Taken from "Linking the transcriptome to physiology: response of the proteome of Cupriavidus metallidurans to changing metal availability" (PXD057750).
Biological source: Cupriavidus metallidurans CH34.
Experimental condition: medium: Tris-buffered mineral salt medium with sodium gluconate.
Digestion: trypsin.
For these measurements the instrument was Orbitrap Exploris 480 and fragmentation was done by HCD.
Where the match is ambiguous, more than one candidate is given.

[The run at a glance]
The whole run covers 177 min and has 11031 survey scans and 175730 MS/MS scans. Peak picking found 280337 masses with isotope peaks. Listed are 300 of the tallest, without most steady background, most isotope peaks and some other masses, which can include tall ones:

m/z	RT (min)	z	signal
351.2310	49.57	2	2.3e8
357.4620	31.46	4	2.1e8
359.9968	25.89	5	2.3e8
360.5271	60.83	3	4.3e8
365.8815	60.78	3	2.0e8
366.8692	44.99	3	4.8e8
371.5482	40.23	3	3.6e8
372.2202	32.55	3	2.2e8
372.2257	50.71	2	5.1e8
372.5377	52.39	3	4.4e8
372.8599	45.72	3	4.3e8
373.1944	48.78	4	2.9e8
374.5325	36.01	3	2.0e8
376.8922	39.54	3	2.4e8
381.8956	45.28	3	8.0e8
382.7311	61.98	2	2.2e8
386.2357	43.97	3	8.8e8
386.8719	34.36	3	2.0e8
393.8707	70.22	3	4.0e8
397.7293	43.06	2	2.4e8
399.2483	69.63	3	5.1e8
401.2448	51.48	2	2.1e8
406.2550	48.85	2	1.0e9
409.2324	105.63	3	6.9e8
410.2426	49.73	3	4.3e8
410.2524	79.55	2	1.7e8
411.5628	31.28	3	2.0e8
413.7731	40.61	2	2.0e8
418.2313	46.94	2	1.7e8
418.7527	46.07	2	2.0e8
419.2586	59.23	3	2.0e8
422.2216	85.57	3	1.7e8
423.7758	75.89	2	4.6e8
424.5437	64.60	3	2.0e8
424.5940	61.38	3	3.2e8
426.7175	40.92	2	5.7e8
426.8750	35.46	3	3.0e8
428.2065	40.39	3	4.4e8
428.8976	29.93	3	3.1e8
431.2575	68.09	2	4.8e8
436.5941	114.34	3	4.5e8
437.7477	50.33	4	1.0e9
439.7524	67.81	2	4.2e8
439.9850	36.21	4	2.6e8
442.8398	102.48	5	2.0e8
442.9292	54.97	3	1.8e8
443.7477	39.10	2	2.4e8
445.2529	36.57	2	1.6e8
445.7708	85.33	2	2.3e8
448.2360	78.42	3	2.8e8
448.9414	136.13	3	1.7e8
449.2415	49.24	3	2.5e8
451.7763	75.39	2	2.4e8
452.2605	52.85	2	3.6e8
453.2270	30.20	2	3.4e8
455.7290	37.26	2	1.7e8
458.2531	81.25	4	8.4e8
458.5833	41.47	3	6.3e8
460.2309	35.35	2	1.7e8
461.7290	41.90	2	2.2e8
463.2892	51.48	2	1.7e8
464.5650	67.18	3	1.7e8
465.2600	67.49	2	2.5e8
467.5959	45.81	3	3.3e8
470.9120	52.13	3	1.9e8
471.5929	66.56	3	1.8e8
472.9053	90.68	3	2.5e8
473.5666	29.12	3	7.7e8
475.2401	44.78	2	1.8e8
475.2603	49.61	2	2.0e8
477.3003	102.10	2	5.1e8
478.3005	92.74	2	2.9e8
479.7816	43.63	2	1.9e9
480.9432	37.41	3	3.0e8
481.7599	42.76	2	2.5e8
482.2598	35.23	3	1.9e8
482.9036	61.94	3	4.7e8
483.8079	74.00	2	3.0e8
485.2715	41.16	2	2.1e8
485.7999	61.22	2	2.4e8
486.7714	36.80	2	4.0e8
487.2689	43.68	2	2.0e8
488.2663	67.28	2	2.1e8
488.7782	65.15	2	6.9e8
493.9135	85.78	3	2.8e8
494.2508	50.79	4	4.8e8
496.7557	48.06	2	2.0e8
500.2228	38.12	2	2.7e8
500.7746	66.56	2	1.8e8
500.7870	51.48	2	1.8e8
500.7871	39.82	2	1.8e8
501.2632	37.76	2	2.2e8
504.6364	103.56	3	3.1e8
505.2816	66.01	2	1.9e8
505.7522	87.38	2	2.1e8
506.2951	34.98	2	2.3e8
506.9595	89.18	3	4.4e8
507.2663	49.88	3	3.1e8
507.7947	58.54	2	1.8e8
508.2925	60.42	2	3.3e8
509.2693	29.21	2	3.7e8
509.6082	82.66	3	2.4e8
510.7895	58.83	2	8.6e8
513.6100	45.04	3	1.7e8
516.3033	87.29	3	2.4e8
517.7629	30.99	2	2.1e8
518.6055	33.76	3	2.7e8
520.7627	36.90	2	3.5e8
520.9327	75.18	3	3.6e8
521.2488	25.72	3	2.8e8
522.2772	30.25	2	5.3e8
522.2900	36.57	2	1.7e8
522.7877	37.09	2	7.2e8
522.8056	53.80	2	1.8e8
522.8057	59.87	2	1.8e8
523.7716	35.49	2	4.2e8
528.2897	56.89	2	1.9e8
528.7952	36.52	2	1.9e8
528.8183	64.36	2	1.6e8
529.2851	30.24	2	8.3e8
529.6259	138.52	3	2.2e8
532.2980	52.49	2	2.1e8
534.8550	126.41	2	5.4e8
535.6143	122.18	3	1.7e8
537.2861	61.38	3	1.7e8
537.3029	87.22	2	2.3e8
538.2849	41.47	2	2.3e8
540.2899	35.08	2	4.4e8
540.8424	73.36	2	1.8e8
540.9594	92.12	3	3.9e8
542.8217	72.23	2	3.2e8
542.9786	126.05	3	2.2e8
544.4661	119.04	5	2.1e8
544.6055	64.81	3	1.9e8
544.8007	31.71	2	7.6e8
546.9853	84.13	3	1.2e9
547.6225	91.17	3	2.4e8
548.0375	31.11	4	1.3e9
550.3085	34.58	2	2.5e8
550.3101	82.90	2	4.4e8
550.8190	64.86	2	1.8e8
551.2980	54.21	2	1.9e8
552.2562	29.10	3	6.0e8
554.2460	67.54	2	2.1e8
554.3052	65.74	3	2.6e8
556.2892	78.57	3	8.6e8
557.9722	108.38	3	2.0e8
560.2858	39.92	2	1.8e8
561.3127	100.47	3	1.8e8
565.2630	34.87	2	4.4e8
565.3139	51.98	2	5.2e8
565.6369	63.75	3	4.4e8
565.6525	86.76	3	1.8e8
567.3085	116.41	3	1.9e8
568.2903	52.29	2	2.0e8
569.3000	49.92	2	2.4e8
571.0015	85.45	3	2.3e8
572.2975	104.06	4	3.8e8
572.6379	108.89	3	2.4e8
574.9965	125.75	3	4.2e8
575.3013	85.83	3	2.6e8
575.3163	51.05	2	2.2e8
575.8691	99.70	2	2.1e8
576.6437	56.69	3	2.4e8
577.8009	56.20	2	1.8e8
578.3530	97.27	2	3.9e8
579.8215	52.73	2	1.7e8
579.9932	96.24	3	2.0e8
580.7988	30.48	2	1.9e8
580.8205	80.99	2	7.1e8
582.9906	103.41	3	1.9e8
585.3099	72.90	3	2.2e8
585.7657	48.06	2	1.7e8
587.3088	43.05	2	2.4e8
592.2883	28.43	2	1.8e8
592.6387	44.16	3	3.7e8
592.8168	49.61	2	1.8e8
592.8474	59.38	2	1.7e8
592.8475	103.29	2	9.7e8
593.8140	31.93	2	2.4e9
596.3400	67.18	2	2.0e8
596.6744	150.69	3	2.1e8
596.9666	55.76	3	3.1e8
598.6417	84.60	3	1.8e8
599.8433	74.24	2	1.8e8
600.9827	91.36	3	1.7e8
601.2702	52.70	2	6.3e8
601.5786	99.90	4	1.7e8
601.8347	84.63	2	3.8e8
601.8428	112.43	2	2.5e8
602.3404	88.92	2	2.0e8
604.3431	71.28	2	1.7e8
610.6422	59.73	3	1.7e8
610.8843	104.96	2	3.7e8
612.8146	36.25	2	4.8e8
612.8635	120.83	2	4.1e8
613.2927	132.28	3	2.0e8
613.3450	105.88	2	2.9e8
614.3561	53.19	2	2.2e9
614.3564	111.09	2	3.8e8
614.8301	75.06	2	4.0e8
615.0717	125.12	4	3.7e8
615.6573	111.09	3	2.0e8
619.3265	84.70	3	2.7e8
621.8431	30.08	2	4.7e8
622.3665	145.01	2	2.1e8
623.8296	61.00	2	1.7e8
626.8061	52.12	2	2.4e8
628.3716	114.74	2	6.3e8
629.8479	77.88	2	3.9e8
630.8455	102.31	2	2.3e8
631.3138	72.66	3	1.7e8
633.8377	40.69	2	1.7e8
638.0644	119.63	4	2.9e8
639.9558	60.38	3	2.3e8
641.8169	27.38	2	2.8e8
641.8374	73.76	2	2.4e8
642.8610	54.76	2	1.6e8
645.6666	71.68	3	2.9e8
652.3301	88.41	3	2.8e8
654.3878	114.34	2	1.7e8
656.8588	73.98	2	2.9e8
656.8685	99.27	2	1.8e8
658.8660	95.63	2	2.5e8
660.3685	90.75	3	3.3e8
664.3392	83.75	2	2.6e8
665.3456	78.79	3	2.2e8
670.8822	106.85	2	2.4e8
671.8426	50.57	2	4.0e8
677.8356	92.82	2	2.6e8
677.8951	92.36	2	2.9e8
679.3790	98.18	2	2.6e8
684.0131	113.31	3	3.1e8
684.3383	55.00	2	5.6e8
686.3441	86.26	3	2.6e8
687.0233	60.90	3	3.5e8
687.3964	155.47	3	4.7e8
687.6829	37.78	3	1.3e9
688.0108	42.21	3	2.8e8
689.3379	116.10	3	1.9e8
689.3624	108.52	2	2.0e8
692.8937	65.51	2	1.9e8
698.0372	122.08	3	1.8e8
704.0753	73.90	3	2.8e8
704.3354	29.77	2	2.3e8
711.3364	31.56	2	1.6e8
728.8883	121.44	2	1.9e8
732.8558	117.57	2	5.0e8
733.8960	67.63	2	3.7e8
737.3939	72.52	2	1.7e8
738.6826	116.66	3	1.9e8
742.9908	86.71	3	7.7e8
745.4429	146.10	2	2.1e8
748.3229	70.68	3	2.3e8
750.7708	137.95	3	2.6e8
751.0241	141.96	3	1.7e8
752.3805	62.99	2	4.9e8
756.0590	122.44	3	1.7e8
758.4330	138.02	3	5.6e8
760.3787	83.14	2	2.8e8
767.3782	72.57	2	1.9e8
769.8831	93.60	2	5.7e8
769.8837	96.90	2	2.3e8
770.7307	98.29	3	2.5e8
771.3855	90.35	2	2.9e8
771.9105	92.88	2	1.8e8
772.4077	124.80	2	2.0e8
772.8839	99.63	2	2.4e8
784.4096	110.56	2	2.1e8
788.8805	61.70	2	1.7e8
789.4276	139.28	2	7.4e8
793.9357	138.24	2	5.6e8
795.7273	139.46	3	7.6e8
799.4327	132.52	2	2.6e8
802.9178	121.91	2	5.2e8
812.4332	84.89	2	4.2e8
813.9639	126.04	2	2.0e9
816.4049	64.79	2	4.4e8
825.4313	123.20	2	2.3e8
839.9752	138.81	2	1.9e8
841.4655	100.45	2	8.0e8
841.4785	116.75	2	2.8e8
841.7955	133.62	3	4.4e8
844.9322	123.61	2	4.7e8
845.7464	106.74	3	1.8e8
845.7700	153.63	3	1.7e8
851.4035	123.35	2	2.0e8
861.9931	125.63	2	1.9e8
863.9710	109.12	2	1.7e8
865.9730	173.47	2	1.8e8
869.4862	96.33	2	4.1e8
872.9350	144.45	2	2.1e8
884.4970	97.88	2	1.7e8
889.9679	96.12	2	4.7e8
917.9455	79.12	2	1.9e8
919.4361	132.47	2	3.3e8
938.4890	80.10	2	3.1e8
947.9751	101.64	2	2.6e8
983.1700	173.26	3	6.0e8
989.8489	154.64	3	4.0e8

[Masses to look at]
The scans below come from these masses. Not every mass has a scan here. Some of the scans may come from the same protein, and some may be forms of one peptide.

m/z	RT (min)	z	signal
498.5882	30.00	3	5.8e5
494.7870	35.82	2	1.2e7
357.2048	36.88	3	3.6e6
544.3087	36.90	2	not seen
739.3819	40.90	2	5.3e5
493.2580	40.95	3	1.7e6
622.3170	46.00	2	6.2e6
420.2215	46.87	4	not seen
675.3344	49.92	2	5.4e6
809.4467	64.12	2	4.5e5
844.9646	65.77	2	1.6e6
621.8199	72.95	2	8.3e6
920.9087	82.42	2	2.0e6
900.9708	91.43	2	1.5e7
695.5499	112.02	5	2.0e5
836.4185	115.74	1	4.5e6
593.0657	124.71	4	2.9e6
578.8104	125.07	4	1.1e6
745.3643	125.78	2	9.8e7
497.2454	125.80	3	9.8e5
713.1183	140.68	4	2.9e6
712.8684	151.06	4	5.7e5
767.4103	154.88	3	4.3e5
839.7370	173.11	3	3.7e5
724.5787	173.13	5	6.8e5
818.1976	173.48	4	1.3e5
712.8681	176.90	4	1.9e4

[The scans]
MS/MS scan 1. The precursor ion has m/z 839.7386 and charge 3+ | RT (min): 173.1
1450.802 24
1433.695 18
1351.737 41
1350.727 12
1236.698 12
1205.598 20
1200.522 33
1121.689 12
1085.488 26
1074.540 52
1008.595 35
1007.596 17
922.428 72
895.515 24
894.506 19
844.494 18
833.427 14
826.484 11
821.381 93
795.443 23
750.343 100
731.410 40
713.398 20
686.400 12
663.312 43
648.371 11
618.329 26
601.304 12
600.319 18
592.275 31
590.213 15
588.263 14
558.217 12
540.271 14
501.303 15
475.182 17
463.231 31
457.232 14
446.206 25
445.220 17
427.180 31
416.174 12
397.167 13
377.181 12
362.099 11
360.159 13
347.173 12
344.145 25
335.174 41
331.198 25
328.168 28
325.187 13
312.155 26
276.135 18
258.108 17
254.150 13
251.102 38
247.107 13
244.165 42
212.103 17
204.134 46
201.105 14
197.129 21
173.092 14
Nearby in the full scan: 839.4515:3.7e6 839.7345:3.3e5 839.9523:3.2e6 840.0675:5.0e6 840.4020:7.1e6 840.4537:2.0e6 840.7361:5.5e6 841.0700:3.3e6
Peak identities: -
Likeliest peptide: no confident match
Seems to contain ions of: MPVDDILVFFGLSPK (2+, m/z 839.45): y(2) 244.165, b(3) 328.168, y(3) 331.198, y(5) 501.303, y(6) 648.371, y(7) 795.443, y(8) 894.506, y(9) 1007.596, y(12) 1350.727

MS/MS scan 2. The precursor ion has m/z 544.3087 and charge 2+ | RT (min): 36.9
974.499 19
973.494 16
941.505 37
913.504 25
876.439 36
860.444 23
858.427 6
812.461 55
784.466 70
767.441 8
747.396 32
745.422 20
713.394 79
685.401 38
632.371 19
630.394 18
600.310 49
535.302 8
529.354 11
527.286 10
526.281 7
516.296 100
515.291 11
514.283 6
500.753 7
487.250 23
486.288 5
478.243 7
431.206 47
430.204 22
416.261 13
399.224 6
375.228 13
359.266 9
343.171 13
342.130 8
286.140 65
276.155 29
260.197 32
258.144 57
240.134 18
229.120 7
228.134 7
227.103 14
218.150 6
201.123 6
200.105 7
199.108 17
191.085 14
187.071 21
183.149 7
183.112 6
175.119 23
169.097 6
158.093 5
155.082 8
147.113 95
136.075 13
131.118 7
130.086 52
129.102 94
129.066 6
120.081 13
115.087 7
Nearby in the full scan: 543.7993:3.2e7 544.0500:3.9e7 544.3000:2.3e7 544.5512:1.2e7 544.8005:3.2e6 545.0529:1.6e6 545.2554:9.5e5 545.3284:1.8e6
Peak identities:
- y(1)-H2O, 129.102
- y(1)-NH3, 130.086
- y(1), 147.113
- y(2)-H2O, 258.144
- y(2), 276.155
- b(3), 343.171
- y(3), 375.228
- internal GLVE, 399.224
- p-H2O++, 535.302
- b(6), 600.310
- a(7), 685.401
- b(7), 713.394
- a(8), 784.466
- b(8), 812.461
- y(9)-H2O, 913.504
- b(9), 941.505
Likeliest peptide: REGLSGLVEK
P(correct): 99%
Source protein: Phosphoribosyl-ATP pyrophosphatase (hisE, Q1LIB4)

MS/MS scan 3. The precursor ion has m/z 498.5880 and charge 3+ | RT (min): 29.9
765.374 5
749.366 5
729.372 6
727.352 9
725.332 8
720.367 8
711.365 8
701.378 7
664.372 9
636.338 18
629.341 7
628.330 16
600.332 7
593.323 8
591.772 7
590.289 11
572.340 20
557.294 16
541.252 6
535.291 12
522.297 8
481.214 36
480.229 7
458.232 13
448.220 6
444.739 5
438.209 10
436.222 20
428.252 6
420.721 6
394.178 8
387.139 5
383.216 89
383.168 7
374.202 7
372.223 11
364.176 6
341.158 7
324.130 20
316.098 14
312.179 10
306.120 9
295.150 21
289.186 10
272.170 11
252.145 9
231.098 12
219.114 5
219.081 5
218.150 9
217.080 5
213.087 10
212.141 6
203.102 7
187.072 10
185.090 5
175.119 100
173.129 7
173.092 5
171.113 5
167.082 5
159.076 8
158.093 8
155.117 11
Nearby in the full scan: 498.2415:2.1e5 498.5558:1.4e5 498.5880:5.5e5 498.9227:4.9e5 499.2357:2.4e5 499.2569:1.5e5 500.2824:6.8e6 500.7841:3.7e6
Peak identities:
- y(2), 218.150
- y(3), 289.186
- y(4)-CH4SO, 372.223
- b(4), 428.252
- y(4), 436.222
- y(5), 535.291
- b(5), 557.294
- y(6)-CH4SO, 572.340
- a(6), 600.332
- b(6), 628.330
- y(6), 636.338
- a(7), 701.378
- b(7)-H2O, 711.365
- b(7), 729.372
- y(7), 765.374
Likeliest peptide: KIGEEATETVM[Oxidation]AAK
P(correct): 99%
Source protein: Phosphoribosyl-ATP pyrophosphatase (hisE, Q1LIB4)

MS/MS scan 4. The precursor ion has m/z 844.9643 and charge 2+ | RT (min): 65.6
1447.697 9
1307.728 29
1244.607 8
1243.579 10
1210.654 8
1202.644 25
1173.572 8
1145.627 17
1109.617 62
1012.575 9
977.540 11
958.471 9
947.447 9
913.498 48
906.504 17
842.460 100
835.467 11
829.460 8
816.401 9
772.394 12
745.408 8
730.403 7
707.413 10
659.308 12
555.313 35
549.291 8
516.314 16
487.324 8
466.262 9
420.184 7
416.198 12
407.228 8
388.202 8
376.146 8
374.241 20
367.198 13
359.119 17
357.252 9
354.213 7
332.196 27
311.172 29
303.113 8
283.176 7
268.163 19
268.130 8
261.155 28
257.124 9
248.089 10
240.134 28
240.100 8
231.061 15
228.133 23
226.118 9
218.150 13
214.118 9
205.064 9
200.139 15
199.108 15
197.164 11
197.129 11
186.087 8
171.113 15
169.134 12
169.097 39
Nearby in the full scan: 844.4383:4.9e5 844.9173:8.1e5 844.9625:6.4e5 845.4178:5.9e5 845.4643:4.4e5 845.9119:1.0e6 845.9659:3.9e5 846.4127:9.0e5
Peak identities:
- b(3), 214.118
- internal AAP, 240.134
- internal PVA, 268.163
- a(4), 283.176
- b(4), 311.172
- internal PAPT, 367.198
- internal PTPVA, 466.262
- y(5), 549.291
- y(11)++, 555.313
- y(7), 745.408
- b(10)-H2O, 829.460
- y(8), 842.460
- y(9), 913.498
- y(10), 1012.575
- y(11), 1109.617
- y(13), 1307.728
Likeliest peptide: AAAPAPTPVAPPVVSSEK
P(correct): 99%
Source protein: Outer membrane protein or related peptidoglycan-associated (Lipo)protein (ompA, Q1LQH8)

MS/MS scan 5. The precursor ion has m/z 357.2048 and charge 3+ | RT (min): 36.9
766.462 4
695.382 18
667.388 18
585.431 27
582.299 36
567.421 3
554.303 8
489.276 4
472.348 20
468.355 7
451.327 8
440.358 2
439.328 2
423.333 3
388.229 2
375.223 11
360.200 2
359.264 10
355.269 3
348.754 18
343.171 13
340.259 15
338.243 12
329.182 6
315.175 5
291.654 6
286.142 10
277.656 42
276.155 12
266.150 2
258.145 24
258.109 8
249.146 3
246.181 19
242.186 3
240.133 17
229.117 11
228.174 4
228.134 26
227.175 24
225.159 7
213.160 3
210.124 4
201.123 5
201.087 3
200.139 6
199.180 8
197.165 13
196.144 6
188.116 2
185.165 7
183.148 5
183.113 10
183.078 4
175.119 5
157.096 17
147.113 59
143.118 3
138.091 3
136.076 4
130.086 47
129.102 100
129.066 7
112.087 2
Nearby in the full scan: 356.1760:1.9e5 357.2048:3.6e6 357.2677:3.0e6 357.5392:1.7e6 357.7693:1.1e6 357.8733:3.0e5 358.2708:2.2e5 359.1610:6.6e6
Compared with scan 2, the neutral mass is about 18.01 Da lighter. Recurring here: scan 2's b(3), y(1), y(2) and y(3). Shifted by that mass: scan 2's b(6) to 582.299, b(7) to 695.382.
Peak identities:
- imm(R-NH3), 112.087
- y(1)-H2O, 129.102
- y(1)-NH3, 130.086
- y(1), 147.113
- y(3)++, 188.116
- internal GLS[Dehydrated], 240.133
- y(2)-H2O, 258.145
- y(2), 276.155
- b(6)++, 291.654
- a(3), 315.175
- b(3), 343.171
- y(3), 375.223
- a(6), 554.303
- b(6), 582.299
- a(7), 667.388
- b(7), 695.382
Likeliest peptide: REGLS[Dehydrated]GLVEK
P(correct): 80%
Close rivals: RE[Dehydrated]GLSGLVEK, 5%
Same sequence; the site is what is uncertain.
Source protein: Phosphoribosyl-ATP pyrophosphatase (hisE, Q1LIB4)

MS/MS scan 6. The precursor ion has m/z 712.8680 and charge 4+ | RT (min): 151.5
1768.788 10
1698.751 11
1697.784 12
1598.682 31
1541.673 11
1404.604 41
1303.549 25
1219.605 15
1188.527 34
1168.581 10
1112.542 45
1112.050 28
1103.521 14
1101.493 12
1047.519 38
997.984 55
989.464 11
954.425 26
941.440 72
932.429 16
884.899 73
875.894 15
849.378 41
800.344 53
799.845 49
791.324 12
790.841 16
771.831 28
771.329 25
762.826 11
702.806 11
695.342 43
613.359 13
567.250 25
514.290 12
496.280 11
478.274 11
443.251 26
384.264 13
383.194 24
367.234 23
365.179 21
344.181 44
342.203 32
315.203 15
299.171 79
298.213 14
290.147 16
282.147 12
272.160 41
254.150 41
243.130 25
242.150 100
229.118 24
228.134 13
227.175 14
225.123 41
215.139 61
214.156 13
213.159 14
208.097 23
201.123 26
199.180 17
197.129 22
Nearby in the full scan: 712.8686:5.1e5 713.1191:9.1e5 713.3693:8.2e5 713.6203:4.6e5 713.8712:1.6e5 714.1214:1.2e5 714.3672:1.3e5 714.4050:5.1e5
Peak identities:
- internal IT-H2O, 197.129
- internal II-CO, 199.180
- internal EV-CO, 201.123
- internal VI, 213.159
- a(2), 214.156
- internal IT, 215.139
- b(2)-NH3, 225.123
- internal II, 227.175
- internal AVG, 228.134
- internal EV, 229.118
- b(2), 242.150
- internal GIT-H2O, 254.150
- internal GIT, 272.160
- b(3)-NH3, 282.147
- y(2), 290.147
- internal IIA, 298.213
- b(3), 299.171
- internal LEV, 342.203
- internal TLE, 344.181
- internal TLEV, 443.251
- b(5)-NH3, 496.280
- y(4), 567.250
- y(5), 695.342
- y(12)++, 702.806
- y(13)-NH3++, 762.826
- y(13)++, 771.329
- y(13)++ 13C, 771.831
- y(14)-H2O++, 790.841
- y(14)-NH3++, 791.324
- y(14)++, 799.845
- y(14)++ 13C, 800.344
- y(15)++, 849.378
- y(16)-H2O++, 875.894
- y(16)++, 884.899
- y(17)-H2O++, 932.429
- y(17)++, 941.440
- y(8), 954.425
- y(18)-NH3++, 989.464
- y(18)++, 997.984
- y(19)++, 1047.519
- y(9), 1101.493
- y(20)-NH3++, 1103.521
- y(20)++, 1112.050
- y(20)++ 13C, 1112.542
- y(21)++, 1168.581
- y(10), 1188.527
- y(11), 1303.549
- y(12), 1404.604
- y(13), 1541.673
- y(14), 1598.682
- y(16), 1768.788
Likeliest peptide: LQGITLEVIIAVGHTDSFGSDKYNDR
P(correct): 99%
Source protein: Outer membrane protein or related peptidoglycan-associated (Lipo)protein (ompA, Q1LQH8)

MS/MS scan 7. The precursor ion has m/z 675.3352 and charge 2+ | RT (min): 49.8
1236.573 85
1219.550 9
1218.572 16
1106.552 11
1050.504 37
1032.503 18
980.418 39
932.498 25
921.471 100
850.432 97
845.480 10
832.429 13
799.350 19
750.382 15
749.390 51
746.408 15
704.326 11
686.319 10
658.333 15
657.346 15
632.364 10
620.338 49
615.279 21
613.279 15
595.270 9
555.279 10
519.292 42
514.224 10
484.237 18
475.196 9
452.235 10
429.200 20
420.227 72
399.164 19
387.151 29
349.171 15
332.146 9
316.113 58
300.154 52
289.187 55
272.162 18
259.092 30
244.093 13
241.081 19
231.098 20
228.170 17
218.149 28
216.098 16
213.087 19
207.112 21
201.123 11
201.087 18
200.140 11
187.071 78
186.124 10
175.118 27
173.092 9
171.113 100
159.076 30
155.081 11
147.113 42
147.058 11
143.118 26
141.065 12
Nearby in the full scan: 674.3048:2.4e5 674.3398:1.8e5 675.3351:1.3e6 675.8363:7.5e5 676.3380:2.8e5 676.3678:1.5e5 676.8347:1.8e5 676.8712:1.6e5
Peak identities:
- a(2), 143.118
- y(1), 147.113
- internal AT-H2O, 155.081
- internal GE-CO, 159.076
- b(2), 171.113
- internal AT, 173.092
- internal GE, 187.071
- y(2)-H2O, 200.140
- internal EA, 201.087
- y(2)-NH3, 201.123
- internal TE-H2O, 213.087
- y(2), 218.149
- internal TE, 231.098
- internal EE-H2O, 241.081
- internal EE, 259.092
- a(3), 272.162
- y(3), 289.187
- b(3), 300.154
- internal GEE, 316.113
- internal TET, 332.146
- internal GEEA, 387.151
- y(4), 420.227
- b(4), 429.200
- y(9)-H2O++, 452.235
- y(5), 519.292
- y(6), 620.338
- y(7), 749.390
- y(8)-H2O, 832.429
- y(8), 850.432
- y(9), 921.471
- y(10)-H2O, 1032.503
- y(10), 1050.504
- y(12)-H2O, 1218.572
- y(12)-NH3, 1219.550
- y(12), 1236.573
Likeliest peptide: IGEEATETVMAAK
P(correct): 99%
Source protein: Phosphoribosyl-ATP pyrophosphatase (hisE, Q1LIB4)

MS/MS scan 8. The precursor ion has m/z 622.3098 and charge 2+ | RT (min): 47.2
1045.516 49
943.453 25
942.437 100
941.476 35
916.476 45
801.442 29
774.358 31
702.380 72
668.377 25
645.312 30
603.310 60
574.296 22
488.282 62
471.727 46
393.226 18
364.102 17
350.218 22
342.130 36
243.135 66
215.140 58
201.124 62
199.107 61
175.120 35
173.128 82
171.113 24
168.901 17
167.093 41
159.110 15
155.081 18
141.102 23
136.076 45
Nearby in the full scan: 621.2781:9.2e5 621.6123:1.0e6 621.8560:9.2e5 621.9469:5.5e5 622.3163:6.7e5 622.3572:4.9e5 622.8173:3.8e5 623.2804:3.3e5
Peak identities:
- a(2), 171.113
- y(1), 175.120
- b(2), 199.107
- internal PED, 342.130
- y(4), 488.282
- y(5), 603.310
- y(6), 702.380
- y(7), 801.442
- y(8), 916.476
- y(9), 1045.516
Likeliest peptide: TPEDVVN[Deamidated]ELAR
P(correct): 99%
Source protein: Phosphoribosyl-ATP pyrophosphatase (hisE, Q1LIB4)

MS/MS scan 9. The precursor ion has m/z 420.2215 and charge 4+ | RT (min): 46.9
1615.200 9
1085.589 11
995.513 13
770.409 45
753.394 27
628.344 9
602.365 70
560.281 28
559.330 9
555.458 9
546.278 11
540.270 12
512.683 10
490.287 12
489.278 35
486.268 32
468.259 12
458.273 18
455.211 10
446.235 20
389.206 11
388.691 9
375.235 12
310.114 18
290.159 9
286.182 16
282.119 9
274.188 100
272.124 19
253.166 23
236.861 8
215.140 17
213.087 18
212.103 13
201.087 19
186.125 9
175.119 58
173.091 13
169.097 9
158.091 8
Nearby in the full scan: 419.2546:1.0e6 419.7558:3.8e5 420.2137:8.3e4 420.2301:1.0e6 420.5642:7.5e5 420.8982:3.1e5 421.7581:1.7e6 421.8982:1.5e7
Peak identities:
- y(1)-NH3, 158.091
- y(1), 175.119
- internal PN, 212.103
- b(2)-NH3, 253.166
- internal GDV, 272.124
- y(2), 274.188
- internal GDH, 310.114
- y(4), 446.235
- a(4), 458.273
- b(4)-H2O, 468.259
- b(4), 486.268
- y(10)++, 540.270
- b(10)++, 560.281
- b(7)-H2O, 753.394
- y(7), 770.409
Likeliest peptide: LRESLGDHPNLGDVR
P(correct): 99%
Source protein: Aminotransferase class-III (Rmet_0344, Q1LRJ6)

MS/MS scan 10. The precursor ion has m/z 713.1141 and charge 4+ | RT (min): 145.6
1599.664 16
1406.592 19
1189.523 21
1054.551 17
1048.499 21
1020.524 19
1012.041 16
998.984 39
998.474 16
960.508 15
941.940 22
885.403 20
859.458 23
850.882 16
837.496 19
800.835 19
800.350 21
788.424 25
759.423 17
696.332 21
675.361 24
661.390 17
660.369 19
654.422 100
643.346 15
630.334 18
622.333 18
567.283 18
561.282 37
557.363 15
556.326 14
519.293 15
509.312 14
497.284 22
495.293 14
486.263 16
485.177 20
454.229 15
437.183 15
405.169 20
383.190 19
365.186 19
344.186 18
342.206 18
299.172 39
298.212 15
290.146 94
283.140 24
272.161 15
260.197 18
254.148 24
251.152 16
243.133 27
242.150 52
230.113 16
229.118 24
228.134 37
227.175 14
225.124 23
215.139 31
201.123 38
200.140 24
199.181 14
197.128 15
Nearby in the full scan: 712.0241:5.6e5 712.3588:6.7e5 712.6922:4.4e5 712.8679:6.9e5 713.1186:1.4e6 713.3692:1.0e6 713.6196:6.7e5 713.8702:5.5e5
Compared with scan 6, this peptide measures about 0.98 Da heavier. The peaks in common include scan 6's b(2), b(3) and y(2). Moved by the same mass, divided by the ion's charge: scan 6's y(5) to 696.332, y(10) to 1189.523, y(14) to 1599.664, y(14)++ to 800.350, y(16)++ to 885.403.
Peak identities:
- b(2)-NH3, 225.124
- internal AVG, 228.134
- b(2), 242.150
- internal GIT-H2O, 254.148
- internal GIT, 272.161
- y(2), 290.146
- internal IIA, 298.212
- b(3), 299.172
- y(3), 405.169
- b(5)-H2O, 495.293
- y(5), 696.332
- y(14)++, 800.350
- y(16)++, 885.403
- y(17)++, 941.940
- y(18)++, 998.474
- y(10), 1189.523
- y(14), 1599.664
Likeliest peptide: LQGITLEVIIAVGHTDSFGSDKYN[Deamidated]DR
P(correct): 90%
Source protein: Outer membrane protein or related peptidoglycan-associated (Lipo)protein (ompA, Q1LQH8)

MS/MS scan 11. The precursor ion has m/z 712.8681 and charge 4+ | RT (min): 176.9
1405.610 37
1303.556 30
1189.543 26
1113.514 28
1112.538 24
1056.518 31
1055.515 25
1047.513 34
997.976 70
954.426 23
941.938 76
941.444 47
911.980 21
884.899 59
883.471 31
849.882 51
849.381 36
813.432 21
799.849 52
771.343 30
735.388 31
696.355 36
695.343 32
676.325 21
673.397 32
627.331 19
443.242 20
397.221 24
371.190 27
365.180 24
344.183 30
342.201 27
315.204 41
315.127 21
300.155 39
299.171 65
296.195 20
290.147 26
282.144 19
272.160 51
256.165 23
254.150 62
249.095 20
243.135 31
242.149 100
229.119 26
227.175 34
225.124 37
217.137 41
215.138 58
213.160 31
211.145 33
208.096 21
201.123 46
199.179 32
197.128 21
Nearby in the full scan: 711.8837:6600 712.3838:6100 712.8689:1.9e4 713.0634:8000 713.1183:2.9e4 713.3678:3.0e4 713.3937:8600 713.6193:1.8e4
The same precursor as scan 6, but 25 min later. The peaks in common include scan 6's y(11), y(13)++, y(14)++, y(15)++, y(16)++, y(17)++, y(18)++ and y(19)++.
Peak identities:
- b(2)-NH3, 225.124
- b(2), 242.149
- internal GIT-H2O, 254.150
- internal GIT, 272.160
- b(3)-NH3, 282.144
- y(2), 290.147
- b(3), 299.171
- internal LEV, 342.201
- internal TLE, 344.183
- y(5), 695.343
- y(13)++, 771.343
- y(14)++, 799.849
- y(15)++, 849.381
- y(15)++ 13C, 849.882
- y(16)++, 884.899
- y(17)++, 941.444
- y(17)++ 13C, 941.938
- y(8), 954.426
- y(18)++, 997.976
- y(19)++, 1047.513
- y(11), 1303.556
Likeliest peptide: LQGITLEVIIAVGHTDSFGSDKYNDR
P(correct): 99%
Source protein: Outer membrane protein or related peptidoglycan-associated (Lipo)protein (ompA, Q1LQH8)

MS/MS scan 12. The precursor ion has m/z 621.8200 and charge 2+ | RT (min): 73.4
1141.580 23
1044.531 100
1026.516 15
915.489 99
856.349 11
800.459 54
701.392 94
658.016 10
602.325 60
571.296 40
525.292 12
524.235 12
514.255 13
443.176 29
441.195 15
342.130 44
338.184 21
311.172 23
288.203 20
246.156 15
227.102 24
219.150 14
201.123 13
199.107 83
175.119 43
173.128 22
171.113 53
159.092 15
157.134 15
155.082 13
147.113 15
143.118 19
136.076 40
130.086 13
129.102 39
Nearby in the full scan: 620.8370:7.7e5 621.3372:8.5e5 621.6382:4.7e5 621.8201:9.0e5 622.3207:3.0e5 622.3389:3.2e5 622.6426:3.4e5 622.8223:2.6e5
Compared with scan 8, the neutral mass is about 0.98 Da lighter. Shared peaks include that scan's b(2) and y(1). Shifted by that mass: that scan's y(5) to 602.325, y(6) to 701.392, y(7) to 800.459, y(8) to 915.489, y(9) to 1044.531.
Peak identities:
- a(2), 171.113
- y(1), 175.119
- b(2), 199.107
- internal PE, 227.102
- y(2), 246.156
- internal PED, 342.130
- internal PEDV, 441.195
- b(4), 443.176
- y(9)-NH3++, 514.255
- b(5)-H2O, 524.235
- y(10)++, 571.296
- y(5), 602.325
- y(6), 701.392
- y(7), 800.459
- y(8), 915.489
- y(9)-H2O, 1026.516
- y(9), 1044.531
- y(10), 1141.580
Likeliest peptide: TPEDVVNELAR
P(correct): 99%
Source protein: Phosphoribosyl-ATP pyrophosphatase (hisE, Q1LIB4)

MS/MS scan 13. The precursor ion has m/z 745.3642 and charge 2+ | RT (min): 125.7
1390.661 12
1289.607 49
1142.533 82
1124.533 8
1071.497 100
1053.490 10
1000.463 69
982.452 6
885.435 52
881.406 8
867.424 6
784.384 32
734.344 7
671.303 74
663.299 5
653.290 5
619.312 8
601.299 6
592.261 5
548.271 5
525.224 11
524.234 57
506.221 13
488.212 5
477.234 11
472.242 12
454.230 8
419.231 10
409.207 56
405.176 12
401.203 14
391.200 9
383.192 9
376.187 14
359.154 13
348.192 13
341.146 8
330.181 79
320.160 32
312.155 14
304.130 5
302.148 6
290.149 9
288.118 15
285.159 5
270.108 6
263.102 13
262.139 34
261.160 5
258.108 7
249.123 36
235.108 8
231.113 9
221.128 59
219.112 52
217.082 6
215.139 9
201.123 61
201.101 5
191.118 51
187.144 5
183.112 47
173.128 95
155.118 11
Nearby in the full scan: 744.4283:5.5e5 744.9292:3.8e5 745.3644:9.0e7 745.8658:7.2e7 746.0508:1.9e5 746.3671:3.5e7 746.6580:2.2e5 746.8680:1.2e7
Peak identities:
- a(2), 173.128
- b(2)-H2O, 183.112
- internal TL-CO, 187.144
- internal FA-CO, 191.118
- b(2), 201.123
- internal TL, 215.139
- internal DT, 217.082
- internal FA, 219.112
- internal TF-CO, 221.128
- internal TF-H2O, 231.113
- internal FD-CO, 235.108
- internal TF, 249.123
- internal AAD, 258.108
- internal LF, 261.160
- y(2), 262.139
- internal FD, 263.102
- internal ADT-H2O, 270.108
- internal ADT, 288.118
- internal FAA, 290.149
- internal TFA-H2O, 302.148
- internal TFA, 320.160
- b(3)-H2O, 330.181
- b(3), 348.192
- internal AADT, 359.154
- internal LFD, 376.187
- y(3)-H2O, 391.200
- internal ADTL, 401.203
- internal FAAD, 405.176
- y(3), 409.207
- b(4), 419.231
- internal DTLF, 477.234
- y(4)-H2O, 506.221
- y(4), 524.234
- y(5)-H2O, 653.290
- y(5), 671.303
- y(6), 784.384
- y(7)-H2O, 867.424
- y(7), 885.435
- y(8)-H2O, 982.452
- y(8), 1000.463
- y(9)-H2O, 1053.490
- y(9), 1071.497
- y(10)-H2O, 1124.533
- y(10), 1142.533
- y(11), 1289.607
- y(12), 1390.661
Likeliest peptide: VTFAADTLFDFDK
P(correct): 99%
Source protein: Outer membrane protein or related peptidoglycan-associated (Lipo)protein (ompA, Q1LQH8)

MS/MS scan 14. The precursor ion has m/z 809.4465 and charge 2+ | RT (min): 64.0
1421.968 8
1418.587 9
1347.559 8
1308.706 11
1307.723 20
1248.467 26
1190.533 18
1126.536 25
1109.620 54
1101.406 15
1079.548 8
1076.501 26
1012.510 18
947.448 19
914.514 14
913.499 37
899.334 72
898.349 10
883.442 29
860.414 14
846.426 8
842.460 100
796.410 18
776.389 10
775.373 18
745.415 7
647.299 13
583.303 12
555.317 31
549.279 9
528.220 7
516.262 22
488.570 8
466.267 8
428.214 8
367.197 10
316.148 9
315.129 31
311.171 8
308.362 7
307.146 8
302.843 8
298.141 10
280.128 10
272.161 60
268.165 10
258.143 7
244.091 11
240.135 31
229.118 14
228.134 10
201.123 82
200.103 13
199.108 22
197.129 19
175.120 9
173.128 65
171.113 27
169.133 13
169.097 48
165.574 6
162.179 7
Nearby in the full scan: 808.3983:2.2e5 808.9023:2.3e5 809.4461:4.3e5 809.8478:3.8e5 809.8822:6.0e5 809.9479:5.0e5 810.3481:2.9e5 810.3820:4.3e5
Compared with scan 4, the neutral mass is about 71.04 Da lighter. The peaks in common include scan 4's y(5), y(7), y(8), y(9), y(11), y(11)++ and y(13). Shifted by that mass: scan 4's b(4) to 240.135 (b(3) here).
Peak identities:
- b(3), 240.135
- y(2)-H2O, 258.143
- internal PVA, 268.165
- b(4), 311.171
- internal PAPT, 367.197
- internal PTPVA, 466.267
- y(5), 549.279
- y(11)++, 555.317
- y(7), 745.415
- y(8), 842.460
- y(9), 913.499
- y(11), 1109.620
- y(13), 1307.723
Likeliest peptide: AAPAPTPVAPPVVSSEK
P(correct): 90%
Source protein: Outer membrane protein or related peptidoglycan-associated (Lipo)protein (ompA, Q1LQH8)

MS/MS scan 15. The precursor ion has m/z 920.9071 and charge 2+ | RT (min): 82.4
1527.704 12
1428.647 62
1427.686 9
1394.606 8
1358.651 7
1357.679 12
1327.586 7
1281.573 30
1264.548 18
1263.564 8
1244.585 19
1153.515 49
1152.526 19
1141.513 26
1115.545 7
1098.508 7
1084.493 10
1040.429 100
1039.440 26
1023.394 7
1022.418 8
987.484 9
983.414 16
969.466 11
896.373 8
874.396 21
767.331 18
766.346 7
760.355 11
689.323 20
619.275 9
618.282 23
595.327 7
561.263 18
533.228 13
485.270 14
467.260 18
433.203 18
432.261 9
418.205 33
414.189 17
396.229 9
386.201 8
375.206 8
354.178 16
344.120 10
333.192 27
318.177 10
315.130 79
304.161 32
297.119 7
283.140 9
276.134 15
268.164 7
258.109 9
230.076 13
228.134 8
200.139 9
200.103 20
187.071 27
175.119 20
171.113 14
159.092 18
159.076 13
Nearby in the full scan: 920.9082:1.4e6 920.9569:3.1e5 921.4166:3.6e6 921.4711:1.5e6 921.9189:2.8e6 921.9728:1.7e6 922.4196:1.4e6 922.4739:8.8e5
Peak identities:
- imm(W), 159.092
- b(2), 171.113
- y(2), 333.192
- y(3), 432.261
- y(4), 595.327
- y(8), 969.466
- y(9), 1084.493
- y(10), 1141.513
- y(11), 1327.586
Likeliest peptide: AVNDNWGN[Deamidated]GTSEYVWK
P(correct): 90%
Source protein: Outer membrane protein or related peptidoglycan-associated (Lipo)protein (ompA, Q1LQH8)

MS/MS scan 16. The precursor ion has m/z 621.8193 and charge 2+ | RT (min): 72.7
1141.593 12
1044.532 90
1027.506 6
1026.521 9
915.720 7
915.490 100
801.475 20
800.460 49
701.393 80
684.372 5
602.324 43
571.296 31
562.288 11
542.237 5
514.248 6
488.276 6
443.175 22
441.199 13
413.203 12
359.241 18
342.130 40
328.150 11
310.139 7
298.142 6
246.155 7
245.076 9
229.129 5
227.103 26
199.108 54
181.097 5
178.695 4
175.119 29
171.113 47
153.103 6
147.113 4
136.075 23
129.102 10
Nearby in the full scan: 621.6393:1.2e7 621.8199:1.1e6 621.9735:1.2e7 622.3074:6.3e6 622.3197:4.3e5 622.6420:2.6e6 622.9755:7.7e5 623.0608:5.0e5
The same precursor as scan 12. The peaks in common include that scan's y(2), y(5), y(6), y(7), y(8), y(9), y(10) and y(10)++.
Peak identities:
- a(2), 171.113
- y(1), 175.119
- b(2)-H2O, 181.097
- b(2), 199.108
- internal PE, 227.103
- y(2)-NH3, 229.129
- internal ED, 245.076
- y(2), 246.155
- b(3)-H2O, 310.139
- b(3), 328.150
- internal PED, 342.130
- y(3), 359.241
- internal PEDV, 441.199
- b(4), 443.175
- y(4), 488.276
- y(10)-H2O++, 562.288
- y(10)++, 571.296
- y(5), 602.324
- y(6)-NH3, 684.372
- y(6), 701.393
- y(7), 800.460
- y(8), 915.490
- y(9)-H2O, 1026.521
- y(9)-NH3, 1027.506
- y(9), 1044.532
- y(10), 1141.593
Likeliest peptide: TPEDVVNELAR
P(correct): 99%
Source protein: Phosphoribosyl-ATP pyrophosphatase (hisE, Q1LIB4)

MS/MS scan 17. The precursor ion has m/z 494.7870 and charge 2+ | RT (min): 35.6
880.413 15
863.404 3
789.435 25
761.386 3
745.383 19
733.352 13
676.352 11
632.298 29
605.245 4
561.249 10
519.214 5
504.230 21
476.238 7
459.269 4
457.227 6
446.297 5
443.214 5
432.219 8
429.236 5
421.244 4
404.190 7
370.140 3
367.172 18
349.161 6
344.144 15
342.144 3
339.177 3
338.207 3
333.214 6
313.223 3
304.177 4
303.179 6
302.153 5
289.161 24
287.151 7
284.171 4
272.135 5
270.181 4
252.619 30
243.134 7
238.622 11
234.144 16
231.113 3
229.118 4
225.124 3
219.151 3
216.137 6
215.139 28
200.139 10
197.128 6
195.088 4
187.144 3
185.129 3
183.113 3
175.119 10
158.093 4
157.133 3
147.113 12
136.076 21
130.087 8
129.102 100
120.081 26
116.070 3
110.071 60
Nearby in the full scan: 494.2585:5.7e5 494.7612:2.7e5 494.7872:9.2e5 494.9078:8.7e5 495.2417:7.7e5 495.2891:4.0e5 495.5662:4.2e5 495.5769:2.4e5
Peak identities:
- y(1)-H2O, 129.102
- y(1)-NH3, 130.087
- y(1), 147.113
- b(2)-NH3, 183.113
- b(2), 200.139
- y(4)-NH3++, 215.139
- y(2)-H2O, 216.137
- y(2), 234.144
- b(3), 313.223
- y(3), 333.214
- y(4), 446.297
- y(8)++, 459.269
- y(6), 676.352
- y(7), 789.435
Likeliest peptide: AKLDDLVSK
P(correct): 99%
Source protein: Outer membrane protein or related peptidoglycan-associated (Lipo)protein (ompA, Q1LQH8)
Looks chimeric with: HGTAHVFTLDDNR (3+, m/z 494.91): y(1) 175.119, b(2) 195.088, y(2) 289.161, b(4) 367.172, y(3) 404.190, b(5) 504.230, y(4) 519.214, y(5) 632.298, y(6) 733.352, y(7) 880.413

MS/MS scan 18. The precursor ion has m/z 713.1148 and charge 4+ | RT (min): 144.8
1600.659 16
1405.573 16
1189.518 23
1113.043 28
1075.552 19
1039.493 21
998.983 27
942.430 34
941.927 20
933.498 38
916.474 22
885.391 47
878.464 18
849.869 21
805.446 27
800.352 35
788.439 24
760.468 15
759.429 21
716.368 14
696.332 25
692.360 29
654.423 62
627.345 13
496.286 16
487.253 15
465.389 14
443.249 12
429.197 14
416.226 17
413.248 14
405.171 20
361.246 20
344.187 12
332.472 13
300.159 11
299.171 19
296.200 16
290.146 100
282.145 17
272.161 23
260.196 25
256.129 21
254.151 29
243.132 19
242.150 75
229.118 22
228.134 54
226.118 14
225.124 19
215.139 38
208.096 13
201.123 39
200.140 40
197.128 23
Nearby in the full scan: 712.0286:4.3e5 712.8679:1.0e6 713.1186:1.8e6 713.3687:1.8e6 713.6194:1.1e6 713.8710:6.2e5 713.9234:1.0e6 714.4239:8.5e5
Same precursor as scan 10. Recurring here: scan 10's b(3), y(2), y(3), y(5), y(10), y(14)++, y(16)++ and y(17)++.
Peak identities:
- b(2)-NH3, 225.124
- internal AVG, 228.134
- b(2), 242.150
- internal GIT-H2O, 254.151
- internal GIT, 272.161
- b(3)-NH3, 282.145
- y(2), 290.146
- b(3), 299.171
- y(3), 405.171
- internal TLEV, 443.249
- b(5)-NH3, 496.286
- y(5), 696.332
- y(14)++, 800.352
- y(15)++, 849.869
- y(16)++, 885.391
- y(17)++, 941.927
- y(17)++ 13C, 942.430
- y(19)-NH3++, 1039.493
- y(10), 1189.518
- y(12), 1405.573
Likeliest peptide: LQGITLEVIIAVGHTDSFGSDKYN[Deamidated]DR
P(correct): 90%
Source protein: Outer membrane protein or related peptidoglycan-associated (Lipo)protein (ompA, Q1LQH8)

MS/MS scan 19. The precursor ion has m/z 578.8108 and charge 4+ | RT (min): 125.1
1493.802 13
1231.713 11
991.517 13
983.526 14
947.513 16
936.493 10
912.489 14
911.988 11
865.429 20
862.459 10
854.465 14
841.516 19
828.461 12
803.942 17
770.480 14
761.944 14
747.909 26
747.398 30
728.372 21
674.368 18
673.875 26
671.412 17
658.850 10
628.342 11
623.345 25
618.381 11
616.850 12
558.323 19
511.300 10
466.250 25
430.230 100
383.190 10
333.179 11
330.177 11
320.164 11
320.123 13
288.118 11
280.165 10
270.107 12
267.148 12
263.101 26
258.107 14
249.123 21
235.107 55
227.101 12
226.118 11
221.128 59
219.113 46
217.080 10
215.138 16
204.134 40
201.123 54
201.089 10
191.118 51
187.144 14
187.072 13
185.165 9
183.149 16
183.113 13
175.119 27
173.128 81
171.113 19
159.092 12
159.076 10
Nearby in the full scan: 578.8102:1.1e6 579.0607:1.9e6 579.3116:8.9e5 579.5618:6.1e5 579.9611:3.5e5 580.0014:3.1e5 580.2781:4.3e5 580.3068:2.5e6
Against scan 13, this peptide measures about 822.50 Da heavier. Recurring here: scan 13's b(2). Moved by the same mass: that scan's y(3) to 1231.713 (y(11) here), y(5) to 1493.802 (y(13) here).
Peak identities:
- a(2), 173.128
- b(2)-H2O, 183.113
- b(2), 201.123
- y(2), 204.134
- internal AAD, 258.107
- internal ADT-H2O, 270.107
- internal ADT, 288.118
- b(3)-H2O, 330.177
- y(3), 333.179
- y(4), 430.230
- y(5), 558.323
- b(17)+++, 628.342
- y(6), 671.412
- y(12)++, 673.875
- y(13)++, 747.398
- y(7), 770.480
- y(14)++, 803.942
- y(8), 841.516
- y(15)++, 854.465
- y(16)++, 911.988
- y(16)++ 13C, 912.489
- y(17)++, 947.513
- y(11), 1231.713
- y(13), 1493.802
Likeliest peptide: VTFAADTLFDFDKAVLKPEGK
P(correct): 99%
Source protein: Outer membrane protein or related peptidoglycan-associated (Lipo)protein (ompA, Q1LQH8)

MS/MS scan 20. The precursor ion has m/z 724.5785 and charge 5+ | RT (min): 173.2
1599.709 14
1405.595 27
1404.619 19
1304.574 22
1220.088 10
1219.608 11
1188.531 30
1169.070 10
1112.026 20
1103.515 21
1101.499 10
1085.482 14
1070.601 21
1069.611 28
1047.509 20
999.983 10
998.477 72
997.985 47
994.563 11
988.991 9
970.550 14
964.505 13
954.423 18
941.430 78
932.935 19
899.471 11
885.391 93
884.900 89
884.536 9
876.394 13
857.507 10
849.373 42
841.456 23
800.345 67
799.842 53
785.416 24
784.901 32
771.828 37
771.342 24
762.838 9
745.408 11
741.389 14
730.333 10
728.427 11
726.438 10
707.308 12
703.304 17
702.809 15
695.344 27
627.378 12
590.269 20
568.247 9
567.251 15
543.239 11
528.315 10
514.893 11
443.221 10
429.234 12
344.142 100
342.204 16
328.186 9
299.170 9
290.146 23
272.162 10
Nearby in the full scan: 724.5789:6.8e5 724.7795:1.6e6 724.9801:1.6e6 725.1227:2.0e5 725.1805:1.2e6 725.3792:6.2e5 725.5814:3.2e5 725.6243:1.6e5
Against scan 11, the neutral mass is about 770.41 Da heavier. Shared peaks include that scan's y(8), y(13)++, y(14)++, y(15)++, y(16)++, y(17)++, y(18)++ and y(19)++.
Peak identities:
- internal GIT, 272.162
- y(2), 290.146
- internal LQG, 299.170
- internal DLV, 328.186
- internal LEV, 342.204
- b(3), 344.142
- y(4), 567.251
- y(16)+++, 590.269
- y(5), 695.344
- y(12)++, 702.809
- y(12)++ 13C, 703.304
- y(13)++, 771.342
- y(14)++, 799.842
- y(14)++ 13C, 800.345
- y(15)++, 849.373
- y(16)-NH3++, 876.394
- y(16)++, 884.900
- y(17)-NH3++, 932.935
- y(17)++, 941.430
- y(8), 954.423
- y(18)-H2O++, 988.991
- b(9)-H2O, 994.563
- y(18)++, 997.985
- y(19)++, 1047.509
- y(9), 1101.499
- y(20)-NH3++, 1103.515
- y(20)++, 1112.026
- y(10), 1188.531
- y(12), 1404.619
Likeliest peptide: LDDLVSKLQGITLEVIIAVGHTDSFGSDKYNDR
P(correct): 99%
Source protein: Outer membrane protein or related peptidoglycan-associated (Lipo)protein (ompA, Q1LQH8)

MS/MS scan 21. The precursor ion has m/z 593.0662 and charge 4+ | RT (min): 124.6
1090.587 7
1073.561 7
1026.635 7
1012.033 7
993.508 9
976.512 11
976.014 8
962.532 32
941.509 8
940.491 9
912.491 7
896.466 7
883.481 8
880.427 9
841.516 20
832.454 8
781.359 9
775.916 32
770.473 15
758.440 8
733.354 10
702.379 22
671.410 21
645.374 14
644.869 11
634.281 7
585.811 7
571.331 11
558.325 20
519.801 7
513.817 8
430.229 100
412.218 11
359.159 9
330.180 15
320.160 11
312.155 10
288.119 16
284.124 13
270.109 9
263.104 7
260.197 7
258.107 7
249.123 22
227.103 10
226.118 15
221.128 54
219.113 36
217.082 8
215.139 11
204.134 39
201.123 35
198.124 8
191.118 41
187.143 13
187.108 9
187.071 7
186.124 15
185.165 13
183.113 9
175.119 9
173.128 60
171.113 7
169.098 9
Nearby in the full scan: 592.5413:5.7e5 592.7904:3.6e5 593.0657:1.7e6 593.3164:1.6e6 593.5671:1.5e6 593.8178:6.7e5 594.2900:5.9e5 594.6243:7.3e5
Against scan 19, this peptide measures about 57.02 Da heavier. Recurring here: that scan's b(2), y(2), y(4), y(5), y(6), y(7) and y(8). Shifted by that mass, divided by the ion's charge: that scan's y(12)++ to 702.379, y(13)++ to 775.916, y(14)++ to 832.454, y(16)++ to 940.491, y(17)++ to 976.014.
Peak identities:
- internal AV, 171.113
- a(2), 173.128
- b(2)-H2O, 183.113
- y(2)-H2O, 186.124
- internal AD, 187.071
- y(2)-NH3, 187.108
- internal TL-CO, 187.143
- internal FA-CO, 191.118
- b(2), 201.123
- y(2), 204.134
- internal TL, 215.139
- internal DT, 217.082
- internal FA, 219.113
- internal TF-CO, 221.128
- internal PE, 227.103
- internal TF, 249.123
- internal AAD, 258.107
- internal FD, 263.104
- internal ADT-H2O, 270.109
- internal PEG, 284.124
- internal ADT, 288.119
- internal TFA, 320.160
- b(3)-H2O, 330.180
- internal AADT, 359.159
- y(4)-H2O, 412.218
- y(4), 430.229
- y(9)++, 513.817
- y(5), 558.325
- y(10)++, 571.331
- y(11)++, 644.869
- y(11)++ 13C, 645.374
- y(6), 671.410
- y(12)++, 702.379
- y(7), 770.473
- y(13)++, 775.916
- y(14)++, 832.454
- y(8), 841.516
- y(16)++, 940.491
- y(17)++, 976.014
- y(17)++ 13C, 976.512
- y(9), 1026.635
Likeliest peptide: VTFAADTLFDFDK[Carbamidomethyl]AVLKPEGK
P(correct): 90%
Source protein: Outer membrane protein or related peptidoglycan-associated (Lipo)protein (ompA, Q1LQH8)

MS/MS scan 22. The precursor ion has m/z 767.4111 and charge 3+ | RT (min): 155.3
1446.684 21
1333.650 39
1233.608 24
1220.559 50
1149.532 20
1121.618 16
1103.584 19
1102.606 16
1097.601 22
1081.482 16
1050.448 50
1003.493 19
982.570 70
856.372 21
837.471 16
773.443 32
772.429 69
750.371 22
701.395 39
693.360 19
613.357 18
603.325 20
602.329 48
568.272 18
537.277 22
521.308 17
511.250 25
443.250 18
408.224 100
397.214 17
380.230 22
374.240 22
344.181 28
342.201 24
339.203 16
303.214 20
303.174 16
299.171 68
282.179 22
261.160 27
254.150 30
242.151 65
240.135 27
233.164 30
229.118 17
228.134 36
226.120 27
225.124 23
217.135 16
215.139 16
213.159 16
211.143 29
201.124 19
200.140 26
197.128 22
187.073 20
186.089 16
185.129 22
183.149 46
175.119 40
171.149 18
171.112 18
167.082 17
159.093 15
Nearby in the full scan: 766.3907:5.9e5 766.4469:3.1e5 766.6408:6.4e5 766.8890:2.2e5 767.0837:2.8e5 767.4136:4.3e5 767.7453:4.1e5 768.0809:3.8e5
Relative to scan 6, the neutral mass is about 548.23 Da lighter. The peaks in common include scan 6's b(2) and b(3). Moved by the same mass: that scan's y(12) to 856.372 (y(8) here), y(14) to 1050.448 (y(10) here), y(16) to 1220.559 (y(12) here).
Peak identities:
- b(2)-NH3, 225.124
- internal AVG, 228.134
- b(2), 242.151
- b(3), 299.171
- internal LEV, 342.201
- internal TLE, 344.181
- internal TLEV, 443.250
- b(15)++, 773.443
- b(8)-NH3, 837.471
- y(8), 856.372
- y(10), 1050.448
- y(11), 1149.532
- y(12), 1220.559
- y(13), 1333.650
Likeliest peptide: LQGITLEVIIAVGHTDSFGSDK
P(correct): 70%
Close rivals: FILLDEPFAGVDPIAVGEIQR picked at isotope +1, 20%
More than one peptide fits the precursor and some of the fragments.
Source protein: Outer membrane protein or related peptidoglycan-associated (Lipo)protein (ompA, Q1LQH8), if the peptide is right

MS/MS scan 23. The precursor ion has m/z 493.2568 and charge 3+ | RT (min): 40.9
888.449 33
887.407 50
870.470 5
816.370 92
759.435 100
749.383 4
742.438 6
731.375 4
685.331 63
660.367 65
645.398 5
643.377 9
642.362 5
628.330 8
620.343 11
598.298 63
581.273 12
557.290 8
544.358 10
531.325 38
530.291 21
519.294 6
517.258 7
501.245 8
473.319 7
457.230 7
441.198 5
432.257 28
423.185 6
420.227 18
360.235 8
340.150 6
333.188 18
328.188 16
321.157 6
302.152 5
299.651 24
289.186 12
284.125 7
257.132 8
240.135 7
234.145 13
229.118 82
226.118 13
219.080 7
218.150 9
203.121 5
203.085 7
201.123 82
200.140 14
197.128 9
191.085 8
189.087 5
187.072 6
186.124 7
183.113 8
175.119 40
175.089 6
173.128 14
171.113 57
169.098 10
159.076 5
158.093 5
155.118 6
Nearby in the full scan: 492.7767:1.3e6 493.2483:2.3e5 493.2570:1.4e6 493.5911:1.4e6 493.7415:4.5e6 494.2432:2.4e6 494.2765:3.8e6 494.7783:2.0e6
Compared with scan 3, the neutral mass is about 15.99 Da lighter. Recurring here: that scan's b(5), b(6), y(2) and y(3). Moved by the same mass: that scan's y(4) to 420.227, y(5) to 519.294, y(6) to 620.343, y(7) to 749.383.
Peak identities:
- y(2)-H2O, 200.140
- y(2)-NH3, 201.123
- y(2), 218.150
- y(3), 289.186
- y(4), 420.227
- y(5), 519.294
- b(5), 557.290
- y(11)-H2O++, 581.273
- y(6), 620.343
- b(6), 628.330
- y(7)-H2O, 731.375
- y(7), 749.383
Likeliest peptide: KIGEEATETVMAAK
P(correct): 90%
Source protein: Phosphoribosyl-ATP pyrophosphatase (hisE, Q1LIB4)
Looks chimeric with: VAMSPYYR (2+, m/z 493.74): b(2) 171.113, y(1) 175.119, b(3) 302.152, y(3) 501.245, y(4) 598.298, y(5) 685.331, y(6) 816.370, y(7) 887.407

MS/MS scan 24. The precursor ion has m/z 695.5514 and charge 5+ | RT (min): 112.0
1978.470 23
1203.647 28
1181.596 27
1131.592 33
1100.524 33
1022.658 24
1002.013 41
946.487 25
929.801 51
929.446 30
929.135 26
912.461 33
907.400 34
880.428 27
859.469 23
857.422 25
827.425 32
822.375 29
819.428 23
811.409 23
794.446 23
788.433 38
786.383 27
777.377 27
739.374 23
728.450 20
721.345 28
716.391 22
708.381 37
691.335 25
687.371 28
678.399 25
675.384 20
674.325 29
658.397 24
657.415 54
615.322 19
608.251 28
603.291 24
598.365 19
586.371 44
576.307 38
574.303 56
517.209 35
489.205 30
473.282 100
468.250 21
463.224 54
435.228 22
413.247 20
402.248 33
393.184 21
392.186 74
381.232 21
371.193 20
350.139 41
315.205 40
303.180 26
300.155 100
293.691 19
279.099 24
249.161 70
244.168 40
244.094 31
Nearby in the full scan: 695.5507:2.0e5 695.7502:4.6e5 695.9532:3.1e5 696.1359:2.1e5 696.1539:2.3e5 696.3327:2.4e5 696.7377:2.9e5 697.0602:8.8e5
Peak identities:
- a(2), 249.161
- y(5)++, 293.691
- y(2), 303.180
- internal YDA, 350.139
- b(3), 392.186
- y(3), 402.248
- a(4), 435.228
- b(4), 463.224
- y(4), 473.282
- b(5), 576.307
- y(5), 586.371
- y(6), 657.415
- y(7), 728.450
- y(27)+++, 929.135
- y(11), 1131.592
- y(22)-H2O++, 1181.596
Likeliest peptide: IYDAIIGGSGFFQHGHTYIGHATAC[Carbamidomethyl]AAALAVQR
P(correct): 90%
Source protein: Aminotransferase class-III (Rmet_0344, Q1LRJ6)

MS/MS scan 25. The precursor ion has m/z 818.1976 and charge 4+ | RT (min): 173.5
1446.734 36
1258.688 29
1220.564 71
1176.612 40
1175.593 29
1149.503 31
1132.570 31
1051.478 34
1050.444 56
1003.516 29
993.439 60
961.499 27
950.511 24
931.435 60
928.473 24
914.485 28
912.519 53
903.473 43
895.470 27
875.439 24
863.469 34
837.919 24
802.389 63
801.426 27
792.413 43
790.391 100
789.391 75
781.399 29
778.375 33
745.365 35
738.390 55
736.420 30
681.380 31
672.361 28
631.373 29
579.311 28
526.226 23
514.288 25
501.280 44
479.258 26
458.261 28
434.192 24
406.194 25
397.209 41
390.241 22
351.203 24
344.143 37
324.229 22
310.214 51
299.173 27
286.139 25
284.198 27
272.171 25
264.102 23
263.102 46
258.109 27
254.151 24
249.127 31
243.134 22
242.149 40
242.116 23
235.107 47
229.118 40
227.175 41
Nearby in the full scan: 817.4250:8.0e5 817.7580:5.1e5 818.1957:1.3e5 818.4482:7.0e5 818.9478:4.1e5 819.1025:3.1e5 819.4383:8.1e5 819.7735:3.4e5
Peak identities:
- y(4), 406.194
- b(7)-NH3, 738.390
- y(16)++, 837.919
- b(17)++, 912.519
- y(9), 993.439
- y(10), 1050.444
- y(11), 1149.503
- y(12), 1220.564
- y(14), 1446.734
Likeliest peptide: AKLDDLVSKLQGITLEVIIAVGHTDSFGSDK
P(correct): 60%
Source protein: Outer membrane protein or related peptidoglycan-associated (Lipo)protein (ompA, Q1LQH8), if the peptide is right
Looks chimeric with: VLSMVDGVLLLVDAVEGPM[Oxidation]PQTR (3+, m/z 819.10): y(4) 501.280, y(6) 745.365, y(7) 802.389, y(8) 931.435

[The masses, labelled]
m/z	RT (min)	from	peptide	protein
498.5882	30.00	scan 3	KIGEEATETVM[Oxidation]AAK	hisE
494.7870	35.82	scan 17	AKLDDLVSK	ompA
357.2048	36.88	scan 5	REGLS[Dehydrated]GLVEK (site uncertain)	hisE
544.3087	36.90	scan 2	REGLSGLVEK	hisE
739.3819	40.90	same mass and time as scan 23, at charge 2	KIGEEATETVMAAK	hisE
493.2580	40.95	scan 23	KIGEEATETVMAAK	hisE
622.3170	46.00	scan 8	TPEDVVN[Deamidated]ELAR	hisE
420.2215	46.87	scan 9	LRESLGDHPNLGDVR	Aminotransferase class-III (Q1LRJ6)
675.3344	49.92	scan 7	IGEEATETVMAAK	hisE
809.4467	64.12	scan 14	AAPAPTPVAPPVVSSEK	ompA
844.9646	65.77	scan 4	AAAPAPTPVAPPVVSSEK	ompA
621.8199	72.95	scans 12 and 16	TPEDVVNELAR	hisE
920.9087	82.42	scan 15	AVNDNWGN[Deamidated]GTSEYVWK	ompA
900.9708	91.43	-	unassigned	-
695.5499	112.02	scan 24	IYDAIIGGSGFFQHGHTYIGHATAC[Carbamidomethyl]AAALAVQR	Aminotransferase class-III (Q1LRJ6)
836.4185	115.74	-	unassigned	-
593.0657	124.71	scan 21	VTFAADTLFDFDK[Carbamidomethyl]AVLKPEGK	ompA
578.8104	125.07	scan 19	VTFAADTLFDFDKAVLKPEGK	ompA
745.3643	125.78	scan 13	VTFAADTLFDFDK	ompA
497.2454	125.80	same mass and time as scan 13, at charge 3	VTFAADTLFDFDK	ompA
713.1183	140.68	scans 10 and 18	LQGITLEVIIAVGHTDSFGSDKYN[Deamidated]DR	ompA
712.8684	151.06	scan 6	LQGITLEVIIAVGHTDSFGSDKYNDR	ompA
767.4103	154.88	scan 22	LQGITLEVIIAVGHTDSFGSDK (uncertain)	ompA, if the peptide is right
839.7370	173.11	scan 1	unassigned	-
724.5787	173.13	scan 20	LDDLVSKLQGITLEVIIAVGHTDSFGSDKYNDR	ompA
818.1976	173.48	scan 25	AKLDDLVSKLQGITLEVIIAVGHTDSFGSDK (uncertain)	ompA, if the peptide is right
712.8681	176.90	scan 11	LQGITLEVIIAVGHTDSFGSDKYNDR	ompA

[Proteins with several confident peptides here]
- Scans 2, 3, 5, 7, 8, 12, 16 and 23: 4 peptides of Phosphoribosyl-ATP pyrophosphatase (hisE, Q1LIB4). These scans cover residues 48-61 and 97-117 of its 122 residues.
- Scans 4, 6, 10, 11, 13, 14, 15, 17, 18, 19, 20 and 21: 8 peptides of Outer membrane protein or related peptidoglycan-associated (Lipo)protein (ompA, Q1LQH8). These scans cover residues 31-46 and 76-149 of its 217 residues. Scans 22 and 25 may belong here too.
- Scans 9 and 24: 2 peptides of Aminotransferase class-III (Rmet_0344, Q1LRJ6). These scans cover residues 287-319 and 341-355 of its 441 residues.